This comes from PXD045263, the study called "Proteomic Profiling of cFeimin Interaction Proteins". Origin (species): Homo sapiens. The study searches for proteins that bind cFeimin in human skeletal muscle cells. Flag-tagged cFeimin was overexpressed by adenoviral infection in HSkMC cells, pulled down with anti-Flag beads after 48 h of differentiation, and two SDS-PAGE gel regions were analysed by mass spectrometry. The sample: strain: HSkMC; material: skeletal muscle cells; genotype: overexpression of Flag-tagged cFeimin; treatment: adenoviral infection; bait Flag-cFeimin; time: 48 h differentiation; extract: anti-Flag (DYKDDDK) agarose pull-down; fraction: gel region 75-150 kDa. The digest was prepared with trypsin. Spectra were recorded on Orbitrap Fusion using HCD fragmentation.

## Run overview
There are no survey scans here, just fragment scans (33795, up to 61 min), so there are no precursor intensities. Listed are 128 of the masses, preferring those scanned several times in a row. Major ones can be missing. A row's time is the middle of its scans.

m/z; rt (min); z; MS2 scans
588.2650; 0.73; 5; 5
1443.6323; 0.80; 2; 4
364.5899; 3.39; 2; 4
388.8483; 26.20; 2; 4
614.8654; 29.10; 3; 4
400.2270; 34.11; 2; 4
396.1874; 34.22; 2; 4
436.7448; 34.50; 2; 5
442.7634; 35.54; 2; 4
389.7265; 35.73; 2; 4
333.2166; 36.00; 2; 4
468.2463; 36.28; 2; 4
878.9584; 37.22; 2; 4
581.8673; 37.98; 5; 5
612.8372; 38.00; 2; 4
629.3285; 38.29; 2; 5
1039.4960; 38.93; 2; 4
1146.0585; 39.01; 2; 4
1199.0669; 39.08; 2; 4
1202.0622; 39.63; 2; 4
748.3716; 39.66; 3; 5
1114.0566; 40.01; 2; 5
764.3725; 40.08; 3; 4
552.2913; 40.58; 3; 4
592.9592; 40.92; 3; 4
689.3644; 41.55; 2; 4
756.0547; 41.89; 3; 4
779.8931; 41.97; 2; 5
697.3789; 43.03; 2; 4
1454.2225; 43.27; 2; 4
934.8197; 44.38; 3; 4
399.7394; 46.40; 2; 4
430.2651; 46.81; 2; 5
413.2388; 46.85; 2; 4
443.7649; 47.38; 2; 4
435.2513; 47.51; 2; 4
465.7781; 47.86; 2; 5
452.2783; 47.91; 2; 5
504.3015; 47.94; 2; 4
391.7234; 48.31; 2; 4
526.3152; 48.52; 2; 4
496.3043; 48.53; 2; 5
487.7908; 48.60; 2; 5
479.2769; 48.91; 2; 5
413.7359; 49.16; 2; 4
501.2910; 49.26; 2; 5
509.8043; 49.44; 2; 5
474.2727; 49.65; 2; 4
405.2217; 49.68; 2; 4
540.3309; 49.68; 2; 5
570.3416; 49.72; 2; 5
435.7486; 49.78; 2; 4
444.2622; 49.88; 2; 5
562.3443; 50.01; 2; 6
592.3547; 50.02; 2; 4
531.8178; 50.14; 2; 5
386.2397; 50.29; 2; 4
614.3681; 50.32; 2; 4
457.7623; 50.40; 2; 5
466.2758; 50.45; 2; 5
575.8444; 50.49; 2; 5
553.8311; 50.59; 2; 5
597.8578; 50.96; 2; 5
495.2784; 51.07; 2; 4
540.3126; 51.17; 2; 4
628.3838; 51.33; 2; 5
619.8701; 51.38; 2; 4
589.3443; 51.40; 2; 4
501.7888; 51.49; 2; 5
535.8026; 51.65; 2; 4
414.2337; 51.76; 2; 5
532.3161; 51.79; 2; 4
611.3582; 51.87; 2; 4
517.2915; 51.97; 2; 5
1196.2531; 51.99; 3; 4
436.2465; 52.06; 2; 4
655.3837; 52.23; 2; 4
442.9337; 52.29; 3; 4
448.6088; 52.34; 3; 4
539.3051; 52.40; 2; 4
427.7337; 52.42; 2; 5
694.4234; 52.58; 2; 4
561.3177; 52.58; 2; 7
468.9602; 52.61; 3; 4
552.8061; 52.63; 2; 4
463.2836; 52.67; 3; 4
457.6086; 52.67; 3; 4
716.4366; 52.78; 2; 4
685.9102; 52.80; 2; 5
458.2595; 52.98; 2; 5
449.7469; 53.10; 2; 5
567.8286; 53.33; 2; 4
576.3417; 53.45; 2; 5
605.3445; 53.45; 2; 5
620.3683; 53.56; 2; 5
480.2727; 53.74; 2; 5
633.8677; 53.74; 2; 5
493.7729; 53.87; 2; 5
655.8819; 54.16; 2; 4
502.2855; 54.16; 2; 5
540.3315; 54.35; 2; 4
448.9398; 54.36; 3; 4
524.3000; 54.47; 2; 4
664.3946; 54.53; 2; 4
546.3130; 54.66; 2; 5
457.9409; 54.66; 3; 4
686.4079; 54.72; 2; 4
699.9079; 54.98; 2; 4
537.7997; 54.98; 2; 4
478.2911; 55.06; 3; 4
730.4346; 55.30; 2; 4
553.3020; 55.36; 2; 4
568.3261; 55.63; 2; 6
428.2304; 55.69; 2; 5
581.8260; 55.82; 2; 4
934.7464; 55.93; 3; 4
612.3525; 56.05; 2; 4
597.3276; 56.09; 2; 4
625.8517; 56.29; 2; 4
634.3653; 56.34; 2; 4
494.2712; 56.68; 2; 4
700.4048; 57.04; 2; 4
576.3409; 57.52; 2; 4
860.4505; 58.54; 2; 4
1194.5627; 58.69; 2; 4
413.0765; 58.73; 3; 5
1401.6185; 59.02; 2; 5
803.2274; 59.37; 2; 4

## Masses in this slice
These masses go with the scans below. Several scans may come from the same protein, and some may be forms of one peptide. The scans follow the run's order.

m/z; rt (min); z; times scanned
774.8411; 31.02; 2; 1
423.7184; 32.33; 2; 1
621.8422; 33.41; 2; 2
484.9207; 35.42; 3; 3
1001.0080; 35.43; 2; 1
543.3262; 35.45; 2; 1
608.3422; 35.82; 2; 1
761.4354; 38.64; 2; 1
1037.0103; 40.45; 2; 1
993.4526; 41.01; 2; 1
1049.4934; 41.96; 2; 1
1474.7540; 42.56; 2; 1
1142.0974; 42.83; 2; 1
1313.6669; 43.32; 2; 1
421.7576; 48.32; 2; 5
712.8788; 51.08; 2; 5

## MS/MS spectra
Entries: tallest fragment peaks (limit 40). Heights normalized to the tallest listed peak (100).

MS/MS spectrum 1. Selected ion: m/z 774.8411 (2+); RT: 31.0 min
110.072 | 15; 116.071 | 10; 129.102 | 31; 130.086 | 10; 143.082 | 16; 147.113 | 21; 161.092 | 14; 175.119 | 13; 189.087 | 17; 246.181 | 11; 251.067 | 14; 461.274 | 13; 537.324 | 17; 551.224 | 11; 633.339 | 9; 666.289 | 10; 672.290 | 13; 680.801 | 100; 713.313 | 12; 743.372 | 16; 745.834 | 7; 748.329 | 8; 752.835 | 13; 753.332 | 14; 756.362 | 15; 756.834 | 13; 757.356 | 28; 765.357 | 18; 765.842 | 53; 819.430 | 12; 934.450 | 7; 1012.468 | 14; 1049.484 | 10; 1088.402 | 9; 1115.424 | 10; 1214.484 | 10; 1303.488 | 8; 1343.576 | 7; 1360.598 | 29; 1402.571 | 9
Annotation: 147.113 y(1), 246.181 y(2), 461.274 y(4), 1360.598 y(13), 680.801 y(13)^2+, 189.087 b(2), 1088.402 b(11), 1303.488 b(13), 1402.571 b(14), 129.102 y(1)-H2O, 130.086 y(1)-NH3, 1343.576 y(13)-NH3, 672.290 y(13)-NH3^2+, 161.092 a(2), 765.842 prec-H2O^2+
Candidates, best first:
1. STPAEDDSP(ox)GDSQVK, 30%
Source protein: Isoform 4 of LIM domain and actin-binding protein 1 (LIMA1, Q9UHB6-4), if the peptide is right

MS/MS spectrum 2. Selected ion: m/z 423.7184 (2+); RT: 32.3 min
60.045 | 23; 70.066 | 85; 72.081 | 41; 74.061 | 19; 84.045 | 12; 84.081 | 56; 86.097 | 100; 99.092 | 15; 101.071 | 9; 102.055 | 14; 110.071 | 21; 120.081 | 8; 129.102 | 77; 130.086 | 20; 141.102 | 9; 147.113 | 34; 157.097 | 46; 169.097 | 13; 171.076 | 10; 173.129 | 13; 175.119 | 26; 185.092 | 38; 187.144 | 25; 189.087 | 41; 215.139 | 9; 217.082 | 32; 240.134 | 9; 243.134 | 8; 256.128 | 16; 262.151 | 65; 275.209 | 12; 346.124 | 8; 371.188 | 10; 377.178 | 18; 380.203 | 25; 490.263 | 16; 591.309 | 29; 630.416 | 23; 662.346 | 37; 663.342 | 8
Annotation: 175.119 y(1), 591.309 y(5), 662.346 y(6), 380.203 y(7)^2+, 185.092 b(2), 256.128 b(3), 60.045 a(1), 157.097 a(2), 70.066 P immonium, 74.061 T immonium, 86.097 L/I immonium
Candidates, best first:
1. SPAIDSTR, 95%
Source protein: RB1-inducible coiled-coil protein 1 (RB1CC1, Q8TDY2)

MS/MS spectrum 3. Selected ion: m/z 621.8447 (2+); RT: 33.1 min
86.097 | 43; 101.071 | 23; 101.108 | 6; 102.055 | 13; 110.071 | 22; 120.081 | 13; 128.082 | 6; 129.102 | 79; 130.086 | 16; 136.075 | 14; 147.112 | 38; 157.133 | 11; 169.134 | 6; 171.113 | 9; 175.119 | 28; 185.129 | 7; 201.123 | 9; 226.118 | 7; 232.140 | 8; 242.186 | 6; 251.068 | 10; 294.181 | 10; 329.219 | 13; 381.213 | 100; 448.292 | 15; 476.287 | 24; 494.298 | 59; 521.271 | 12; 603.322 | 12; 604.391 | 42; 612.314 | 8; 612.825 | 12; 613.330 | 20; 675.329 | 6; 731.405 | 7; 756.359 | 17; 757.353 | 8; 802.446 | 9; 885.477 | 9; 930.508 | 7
Annotation: 175.119 y(1), 731.405 y(6), 802.446 y(7), 930.508 y(8), 185.129 b(2), 521.271 y(9)-NH3^2+, 157.133 a(2), 613.330 prec-NH3^2+, 86.097 L/I immonium, 101.071 Q immonium, 101.108 K immonium, 102.055 E immonium
Candidates, best first:
1. ALQQAKEDLAR, 75%
Source protein: Keratin, type II cytoskeletal 1 (KRT1, P04264) (or a close relative), a common contaminant, if the peptide is right

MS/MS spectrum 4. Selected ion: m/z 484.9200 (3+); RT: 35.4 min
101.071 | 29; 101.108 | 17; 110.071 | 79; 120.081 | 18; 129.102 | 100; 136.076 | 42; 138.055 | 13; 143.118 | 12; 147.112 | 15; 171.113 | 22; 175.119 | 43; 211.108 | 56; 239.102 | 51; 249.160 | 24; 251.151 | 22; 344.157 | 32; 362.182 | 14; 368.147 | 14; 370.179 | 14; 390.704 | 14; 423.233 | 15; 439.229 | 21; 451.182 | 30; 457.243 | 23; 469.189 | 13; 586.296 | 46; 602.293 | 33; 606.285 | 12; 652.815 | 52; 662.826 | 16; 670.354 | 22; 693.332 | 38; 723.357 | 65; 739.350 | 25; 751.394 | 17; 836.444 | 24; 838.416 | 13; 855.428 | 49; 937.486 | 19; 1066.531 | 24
Annotation: none
Candidates, best first: no confident match

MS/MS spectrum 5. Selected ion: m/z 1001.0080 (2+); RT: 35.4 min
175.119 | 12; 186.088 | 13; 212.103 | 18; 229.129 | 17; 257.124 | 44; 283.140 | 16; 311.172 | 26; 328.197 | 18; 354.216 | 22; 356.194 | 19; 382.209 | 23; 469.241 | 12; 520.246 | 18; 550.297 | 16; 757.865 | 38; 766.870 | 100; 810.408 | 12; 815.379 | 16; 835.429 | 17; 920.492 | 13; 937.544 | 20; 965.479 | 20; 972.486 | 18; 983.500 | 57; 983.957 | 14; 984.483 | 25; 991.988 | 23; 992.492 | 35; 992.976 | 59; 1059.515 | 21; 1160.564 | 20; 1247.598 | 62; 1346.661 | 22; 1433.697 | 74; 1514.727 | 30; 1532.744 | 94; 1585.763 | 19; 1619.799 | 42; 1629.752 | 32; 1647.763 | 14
Annotation: 175.119 y(1), 520.246 y(6), 835.429 y(9), 972.486 y(10), 1059.515 y(11), 1160.564 y(12), 1247.598 y(13), 1346.661 y(14), 1433.697 y(15), 1619.799 y(17), 810.408 y(17)^2+, 965.479 y(20)^2+, 283.140 b(3), 382.209 b(4), 469.241 b(5), 550.297 b(6)-H2O, 354.216 a(4), 991.988 prec-H2O^2+, 992.492 prec-NH3^2+, 212.103 internal PN, 311.172 internal PNV
Candidates, best first:
1. APNVSVSVSTSHTTISGGGSR, 99%
Source protein: Keratin, type II cytoskeletal 1 (KRT1, P04264) (or a close relative), a common contaminant

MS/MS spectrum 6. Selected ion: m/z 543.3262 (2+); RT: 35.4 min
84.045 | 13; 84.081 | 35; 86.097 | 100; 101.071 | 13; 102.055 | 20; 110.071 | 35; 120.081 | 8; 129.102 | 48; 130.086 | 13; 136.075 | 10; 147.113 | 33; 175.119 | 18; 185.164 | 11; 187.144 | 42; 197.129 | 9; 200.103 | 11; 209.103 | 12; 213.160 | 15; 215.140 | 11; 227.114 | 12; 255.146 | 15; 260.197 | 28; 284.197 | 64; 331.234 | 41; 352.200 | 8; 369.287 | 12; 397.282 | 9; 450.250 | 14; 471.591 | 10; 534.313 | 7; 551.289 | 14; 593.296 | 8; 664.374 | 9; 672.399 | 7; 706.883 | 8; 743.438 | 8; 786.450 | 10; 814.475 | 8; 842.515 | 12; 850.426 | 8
Annotation: 175.119 y(1), 672.399 y(6), 743.438 y(7), 842.515 y(8), 814.475 b(8), 255.146 y(2)-NH3, 227.114 b(2)-NH3, 534.313 prec-H2O^2+, 86.097 L/I immonium
Candidates, best first:
1. SRVATVSLPR, 90%
Source protein: Trypsin (P00761, Sus scrofa), a common contaminant

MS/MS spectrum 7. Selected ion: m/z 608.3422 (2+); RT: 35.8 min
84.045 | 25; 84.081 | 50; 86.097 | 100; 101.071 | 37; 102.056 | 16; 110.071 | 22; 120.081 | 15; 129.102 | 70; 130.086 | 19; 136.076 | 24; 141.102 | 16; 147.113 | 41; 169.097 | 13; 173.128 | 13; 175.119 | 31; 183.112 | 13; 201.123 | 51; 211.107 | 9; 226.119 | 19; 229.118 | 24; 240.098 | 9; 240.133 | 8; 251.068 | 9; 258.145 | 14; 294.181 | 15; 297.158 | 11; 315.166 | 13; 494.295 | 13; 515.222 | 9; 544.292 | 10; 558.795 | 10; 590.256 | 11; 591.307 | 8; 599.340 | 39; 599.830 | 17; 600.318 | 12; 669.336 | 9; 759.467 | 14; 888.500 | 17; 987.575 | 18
Annotation: 147.113 y(1), 759.467 y(6), 888.500 y(7), 987.575 y(8), 494.295 y(8)^2+, 229.118 b(2), 129.102 y(1)-H2O, 130.086 y(1)-NH3, 258.145 y(2)-H2O, 211.107 b(2)-H2O, 102.056 a(1), 201.123 a(2), 599.340 prec-H2O^2+, 599.830 prec-NH3^2+, 84.045 E-H2O immonium, 84.081 K-NH3 immonium, 86.097 L/I immonium
Candidates, best first:
1. EVVEKELLEK, 90%
Source protein: RB1-inducible coiled-coil protein 1 (RB1CC1, Q8TDY2)

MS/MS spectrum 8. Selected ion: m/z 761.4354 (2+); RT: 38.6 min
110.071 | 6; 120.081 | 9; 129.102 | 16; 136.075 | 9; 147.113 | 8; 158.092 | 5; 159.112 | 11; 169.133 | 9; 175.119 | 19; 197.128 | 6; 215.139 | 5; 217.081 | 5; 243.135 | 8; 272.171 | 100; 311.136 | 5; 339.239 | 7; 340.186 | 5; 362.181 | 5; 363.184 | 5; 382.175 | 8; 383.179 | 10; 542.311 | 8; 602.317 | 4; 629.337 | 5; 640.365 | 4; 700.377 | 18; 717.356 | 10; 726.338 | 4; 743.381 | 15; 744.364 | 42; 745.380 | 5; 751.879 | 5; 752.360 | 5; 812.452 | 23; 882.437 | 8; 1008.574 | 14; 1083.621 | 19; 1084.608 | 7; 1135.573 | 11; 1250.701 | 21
Annotation: 175.119 y(1), 272.171 y(2), 745.380 y(7), 1083.621 y(10), 542.311 y(10)^2+, 640.365 y(12)^2+, 243.135 b(2), 340.186 b(3), 1250.701 b(12), 158.092 y(1)-NH3, 215.139 a(2), 169.133 internal PV-CO, 197.128 internal PV, 339.239 internal PLK
Candidates, best first:
1. LEPVPLKGTSLDPR, 90%
Source protein: Protein flightless-1 homolog (FLII, Q13045)

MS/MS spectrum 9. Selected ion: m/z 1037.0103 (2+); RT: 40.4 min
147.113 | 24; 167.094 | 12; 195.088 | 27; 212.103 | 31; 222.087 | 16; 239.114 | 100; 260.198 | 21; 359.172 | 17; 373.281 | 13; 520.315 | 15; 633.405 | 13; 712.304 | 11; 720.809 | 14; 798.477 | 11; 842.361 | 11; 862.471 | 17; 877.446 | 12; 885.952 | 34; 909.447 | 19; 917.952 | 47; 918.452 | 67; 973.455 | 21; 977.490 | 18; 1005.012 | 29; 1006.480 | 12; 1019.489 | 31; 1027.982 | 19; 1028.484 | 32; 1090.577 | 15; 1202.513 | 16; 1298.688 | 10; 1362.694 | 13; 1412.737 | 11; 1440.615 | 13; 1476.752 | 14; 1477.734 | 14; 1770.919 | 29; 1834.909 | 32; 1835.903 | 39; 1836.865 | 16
Annotation: 147.113 y(1), 260.198 y(2), 373.281 y(3), 520.315 y(4), 633.405 y(5), 862.471 y(7), 977.490 y(8), 1090.577 y(9), 1362.694 y(12), 1476.752 y(13), 1834.909 y(16), 917.952 y(16)^2+, 239.114 b(2), 1440.615 b(13), 720.809 b(13)^2+, 798.477 y(7)-CH4SO, 1298.688 y(12)-CH4SO, 1412.737 y(13)-CH4SO, 885.952 y(16)-CH4SO^2+, 909.447 y(16)-NH3^2+, 712.304 b(13)-NH3^2+, 842.361 b(15)-NH3^2+, 1005.012 prec-CH4SO^2+, 1028.484 prec-NH3^2+, 212.103 internal PN, 359.172 internal PNF, 918.452 y(16)^2+ iso1, 1835.903 y(16) iso1
Candidates, best first:
1. THPNFNGNTLDNDIM(ox)LIK, 99%
Source protein: Trypsin (P00761, Sus scrofa), a common contaminant

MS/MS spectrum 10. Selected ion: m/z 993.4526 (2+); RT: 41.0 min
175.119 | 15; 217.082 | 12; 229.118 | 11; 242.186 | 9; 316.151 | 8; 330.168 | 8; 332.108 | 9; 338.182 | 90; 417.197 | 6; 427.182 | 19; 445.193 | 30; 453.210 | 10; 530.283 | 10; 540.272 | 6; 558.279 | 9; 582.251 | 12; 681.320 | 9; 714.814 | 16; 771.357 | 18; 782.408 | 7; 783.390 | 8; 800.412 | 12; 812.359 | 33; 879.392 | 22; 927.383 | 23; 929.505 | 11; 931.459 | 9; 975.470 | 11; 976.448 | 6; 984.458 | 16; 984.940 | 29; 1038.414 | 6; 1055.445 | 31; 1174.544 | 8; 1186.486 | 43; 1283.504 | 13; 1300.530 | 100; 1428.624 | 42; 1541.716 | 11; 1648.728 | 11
Annotation: 175.119 y(1), 338.182 y(2), 453.210 y(3), 582.251 y(4), 681.320 y(5), 812.359 y(6), 927.383 y(7), 1055.445 y(8), 1186.486 y(9), 1300.530 y(10), 1428.624 y(11), 714.814 y(11)^2+, 1541.716 y(12), 771.357 y(12)^2+, 879.392 y(14)^2+, 229.118 b(2), 316.151 b(3), 445.193 b(4), 558.279 b(5), 800.412 b(7), 931.459 b(8), 1174.544 b(10), 1648.728 b(14), 1038.414 y(8)-NH3, 1283.504 y(10)-NH3, 427.182 b(4)-H2O, 540.272 b(5)-H2O, 782.408 b(7)-H2O, 783.390 b(7)-NH3, 417.197 a(4), 530.283 a(5), 984.940 prec-NH3^2+, 217.082 internal SE, 242.186 internal LK, 330.168 internal SEL, 332.108 internal DSE
Candidates, best first:
1. LDSELKNMQDMVEDYR, 99%
Source protein: Keratin, type II cytoskeletal 1 (KRT1, P04264) (or a close relative), a common contaminant

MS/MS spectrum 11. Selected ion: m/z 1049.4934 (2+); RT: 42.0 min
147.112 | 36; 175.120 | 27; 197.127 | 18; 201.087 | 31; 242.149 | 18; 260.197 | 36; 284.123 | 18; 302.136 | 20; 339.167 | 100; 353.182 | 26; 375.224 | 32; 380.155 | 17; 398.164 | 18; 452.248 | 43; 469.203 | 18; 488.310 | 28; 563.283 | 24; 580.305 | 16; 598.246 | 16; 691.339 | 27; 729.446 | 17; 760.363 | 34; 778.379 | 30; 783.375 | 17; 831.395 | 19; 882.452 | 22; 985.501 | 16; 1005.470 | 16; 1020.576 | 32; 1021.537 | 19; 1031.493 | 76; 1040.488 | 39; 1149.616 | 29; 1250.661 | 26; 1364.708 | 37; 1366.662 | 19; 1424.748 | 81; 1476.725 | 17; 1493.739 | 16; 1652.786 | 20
Annotation: 175.120 y(1), 783.375 y(6), 882.452 y(7), 197.127 b(2), 1040.488 prec-H2O^2+
Candidates, best first:
1. VPFESEDNQGIVYAW(diox)VGR, 35%
Source protein: Protein flightless-1 homolog (FLII, Q13045), if the peptide is right

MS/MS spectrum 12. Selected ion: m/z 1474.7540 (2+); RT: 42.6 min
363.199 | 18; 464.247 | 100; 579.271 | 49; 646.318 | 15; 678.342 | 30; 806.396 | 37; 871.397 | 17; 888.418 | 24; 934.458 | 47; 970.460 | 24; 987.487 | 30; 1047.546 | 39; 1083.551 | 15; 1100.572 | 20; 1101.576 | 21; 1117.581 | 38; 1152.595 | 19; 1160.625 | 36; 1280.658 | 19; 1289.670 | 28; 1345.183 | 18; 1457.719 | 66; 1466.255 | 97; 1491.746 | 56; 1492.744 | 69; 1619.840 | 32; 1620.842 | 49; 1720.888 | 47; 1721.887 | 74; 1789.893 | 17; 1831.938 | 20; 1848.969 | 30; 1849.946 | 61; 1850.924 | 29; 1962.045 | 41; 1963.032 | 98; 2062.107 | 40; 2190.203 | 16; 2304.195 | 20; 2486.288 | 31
Annotation: 363.199 y(3), 464.247 y(4), 579.271 y(5), 678.342 y(6), 806.396 y(7), 934.458 y(8), 1047.546 y(9), 1160.625 y(10), 1289.670 y(11), 1491.746 y(12), 1619.840 y(13), 1720.888 y(14), 1848.969 y(15), 1962.045 y(16), 646.318 b(5), 888.418 b(7), 987.487 b(8), 1100.572 b(9), 1831.938 y(15)-NH3, 871.397 b(7)-NH3, 970.460 b(8)-NH3, 1083.551 b(9)-NH3, 1466.255 prec-NH3^2+, 1101.576 b(9) iso1, 1492.744 y(12) iso1, 1620.842 y(13) iso1, 1721.887 y(14) iso1
Candidates, best first:
1. FLEQQNQVLQTKW(ox)ELLQQVDTSTR, 90%
Source protein: Keratin, type II cytoskeletal 1 (KRT1, P04264) (or a close relative), a common contaminant

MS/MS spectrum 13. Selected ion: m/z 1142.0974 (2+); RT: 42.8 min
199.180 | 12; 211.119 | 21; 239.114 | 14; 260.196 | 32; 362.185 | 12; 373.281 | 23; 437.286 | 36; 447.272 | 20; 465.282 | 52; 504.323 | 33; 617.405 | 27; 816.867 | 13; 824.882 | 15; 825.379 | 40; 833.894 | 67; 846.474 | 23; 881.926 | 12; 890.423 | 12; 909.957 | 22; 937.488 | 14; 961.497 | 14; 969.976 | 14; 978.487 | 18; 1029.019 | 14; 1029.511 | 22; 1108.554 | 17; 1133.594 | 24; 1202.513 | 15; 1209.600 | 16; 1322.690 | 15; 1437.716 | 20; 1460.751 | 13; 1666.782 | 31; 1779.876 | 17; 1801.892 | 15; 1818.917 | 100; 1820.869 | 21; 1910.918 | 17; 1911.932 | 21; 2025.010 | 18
Annotation: 260.196 y(2), 373.281 y(3), 504.323 y(4), 617.405 y(5), 846.474 y(7), 961.497 y(8), 1460.751 y(13), 1818.917 y(16), 909.957 y(16)^2+, 978.487 y(17)^2+, 1029.019 y(18)^2+, 465.282 b(4), 937.488 b(8), 1108.554 b(10), 1209.600 b(11), 1322.690 b(12), 1437.716 b(13), 1666.782 b(15), 833.894 b(15)^2+, 1779.876 b(16), 1910.918 b(17), 1801.892 y(16)-NH3, 969.976 y(17)-NH3^2+, 447.272 b(4)-H2O, 824.882 b(15)-H2O^2+, 825.379 b(15)-NH3^2+, 881.926 b(16)-NH3^2+, 199.180 a(2), 437.286 a(4), 1133.594 prec-NH3^2+, 211.119 internal TH-CO, 239.114 internal TH, 1029.511 y(18)^2+ iso1, 1911.932 b(17) iso1
Candidates, best first:
1. IITHPNFNGNTLDNDIMLIK, 99%
Source protein: Trypsin (P00761, Sus scrofa), a common contaminant

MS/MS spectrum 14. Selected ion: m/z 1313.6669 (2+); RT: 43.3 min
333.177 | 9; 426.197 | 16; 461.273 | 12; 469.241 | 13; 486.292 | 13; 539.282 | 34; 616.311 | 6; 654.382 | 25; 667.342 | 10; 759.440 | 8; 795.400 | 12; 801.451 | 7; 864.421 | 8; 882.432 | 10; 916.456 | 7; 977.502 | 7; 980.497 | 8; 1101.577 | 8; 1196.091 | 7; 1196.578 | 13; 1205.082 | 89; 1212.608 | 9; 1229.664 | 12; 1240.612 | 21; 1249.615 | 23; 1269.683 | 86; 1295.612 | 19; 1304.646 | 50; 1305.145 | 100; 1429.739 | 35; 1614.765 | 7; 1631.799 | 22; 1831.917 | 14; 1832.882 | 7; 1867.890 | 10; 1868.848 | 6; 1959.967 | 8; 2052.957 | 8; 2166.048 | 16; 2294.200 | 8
Annotation: 333.177 y(3), 461.273 y(4), 759.440 y(7), 1229.664 y(11), 1429.739 y(13), 1631.799 y(15), 1831.917 y(17), 916.456 y(17)^2+, 1959.967 y(18), 980.497 y(18)^2+, 426.197 b(4), 539.282 b(5), 667.342 b(6), 795.400 b(7), 882.432 b(8), 1867.890 b(17), 2052.957 b(19), 2166.048 b(20), 1205.082 b(22)^2+, 1240.612 b(23)^2+, 1614.765 y(15)-NH3, 1249.615 y(23)-NH3^2+, 864.421 b(8)-H2O, 977.502 b(9)-H2O, 1196.091 b(22)-H2O^2+, 1196.578 b(22)-NH3^2+, 1304.646 prec-H2O^2+, 1305.145 prec-NH3^2+
Candidates, best first:
1. (pyro)-QISNLQQSISDAEQRGENALKDAK, 99%
Source protein: Keratin, type II cytoskeletal 1 (KRT1, P04264) (or a close relative), a common contaminant

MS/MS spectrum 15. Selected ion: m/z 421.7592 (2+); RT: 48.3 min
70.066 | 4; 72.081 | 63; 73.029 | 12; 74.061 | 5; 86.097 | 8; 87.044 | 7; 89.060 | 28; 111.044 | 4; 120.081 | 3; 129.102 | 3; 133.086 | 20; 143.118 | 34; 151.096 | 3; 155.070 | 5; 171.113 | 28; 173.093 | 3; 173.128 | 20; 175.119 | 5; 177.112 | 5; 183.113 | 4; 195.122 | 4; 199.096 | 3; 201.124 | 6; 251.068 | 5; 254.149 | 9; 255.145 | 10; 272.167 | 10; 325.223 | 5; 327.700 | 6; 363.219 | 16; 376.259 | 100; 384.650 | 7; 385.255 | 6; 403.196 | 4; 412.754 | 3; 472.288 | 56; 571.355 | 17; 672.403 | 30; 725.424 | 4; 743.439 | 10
Relative to scan 6, this peptide measures about 243.13 Da lighter. The peaks in common include scan 6's y(1), y(6) and y(7).
Annotation: 175.119 y(1), 385.255 y(3), 472.288 y(4), 672.403 y(6), 743.439 y(7), 171.113 b(2), 255.145 y(2)-NH3, 327.700 y(6)-H2O^2+, 725.424 y(7)-H2O, 363.219 y(7)-H2O^2+, 254.149 b(3)-H2O, 143.118 a(2), 412.754 prec-H2O^2+, 173.093 internal AT, 173.128 internal TV-CO, 183.113 internal TV-H2O, 201.124 internal TV, 70.066 P immonium, 72.081 V immonium, 74.061 T immonium, 86.097 L/I immonium
Candidates, best first:
1. VATVSLPR, 99%
Source protein: Trypsin (P00761, Sus scrofa), a common contaminant

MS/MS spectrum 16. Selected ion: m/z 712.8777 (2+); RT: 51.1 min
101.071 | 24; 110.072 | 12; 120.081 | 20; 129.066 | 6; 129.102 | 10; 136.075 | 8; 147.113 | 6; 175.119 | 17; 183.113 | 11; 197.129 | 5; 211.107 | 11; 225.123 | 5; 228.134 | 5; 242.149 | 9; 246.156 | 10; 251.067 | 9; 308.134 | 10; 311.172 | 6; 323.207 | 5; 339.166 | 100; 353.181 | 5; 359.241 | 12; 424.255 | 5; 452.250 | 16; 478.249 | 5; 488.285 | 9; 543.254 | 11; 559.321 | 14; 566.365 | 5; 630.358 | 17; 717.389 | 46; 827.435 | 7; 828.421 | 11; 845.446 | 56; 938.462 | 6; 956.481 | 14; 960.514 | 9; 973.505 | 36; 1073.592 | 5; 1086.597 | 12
Annotation: none
Candidates, best first: unknown

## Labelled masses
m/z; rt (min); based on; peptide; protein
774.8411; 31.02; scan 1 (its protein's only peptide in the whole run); STPAEDDSP(ox)GDSQVK (only a guess); LIMA1, if the peptide is right (rests on one peptide)
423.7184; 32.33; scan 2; SPAIDSTR; RB1CC1
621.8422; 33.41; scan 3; ALQQAKEDLAR (uncertain); KRT1 (or a close relative), a contaminant, if the peptide is right
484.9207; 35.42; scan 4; unknown; -
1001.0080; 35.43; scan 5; APNVSVSVSTSHTTISGGGSR; KRT1 (or a close relative), a contaminant
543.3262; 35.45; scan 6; SRVATVSLPR; Trypsin (P00761) of Sus scrofa, a contaminant
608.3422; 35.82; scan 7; EVVEKELLEK; RB1CC1
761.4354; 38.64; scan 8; LEPVPLKGTSLDPR; FLII
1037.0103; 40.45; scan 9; THPNFNGNTLDNDIM(ox)LIK; Trypsin (P00761) of Sus scrofa, a contaminant
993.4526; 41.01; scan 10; LDSELKNMQDMVEDYR; KRT1 (or a close relative), a contaminant
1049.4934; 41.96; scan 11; VPFESEDNQGIVYAW(diox)VGR (only a guess); FLII, if the peptide is right
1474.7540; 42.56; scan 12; FLEQQNQVLQTKW(ox)ELLQQVDTSTR; KRT1 (or a close relative), a contaminant
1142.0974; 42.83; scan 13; IITHPNFNGNTLDNDIMLIK; Trypsin (P00761) of Sus scrofa, a contaminant
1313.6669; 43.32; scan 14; (pyro)-QISNLQQSISDAEQRGENALKDAK; KRT1 (or a close relative), a contaminant
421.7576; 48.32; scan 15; VATVSLPR; Trypsin (P00761) of Sus scrofa, a contaminant
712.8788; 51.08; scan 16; unknown; -

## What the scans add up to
- Scans 2 and 7: 2 peptides of RB1-inducible coiled-coil protein 1 (RB1CC1, Q8TDY2). These scans cover residues 1254-1263 and 1274-1281 of its 1594 residues.
- Scans 5, 10, 12 and 14: 4 peptides of Keratin, type II cytoskeletal 1 (KRT1, P04264), a common contaminant. These scans cover residues 200-223, 252-267, 418-441 and 498-518 of its 644 residues. Scan 3 may belong here too.
- Scans 6, 9, 13 and 15: 4 peptides of Trypsin (P00761, Sus scrofa), a common contaminant. These scans cover residues 78-97 and 106-115 of its 231 residues.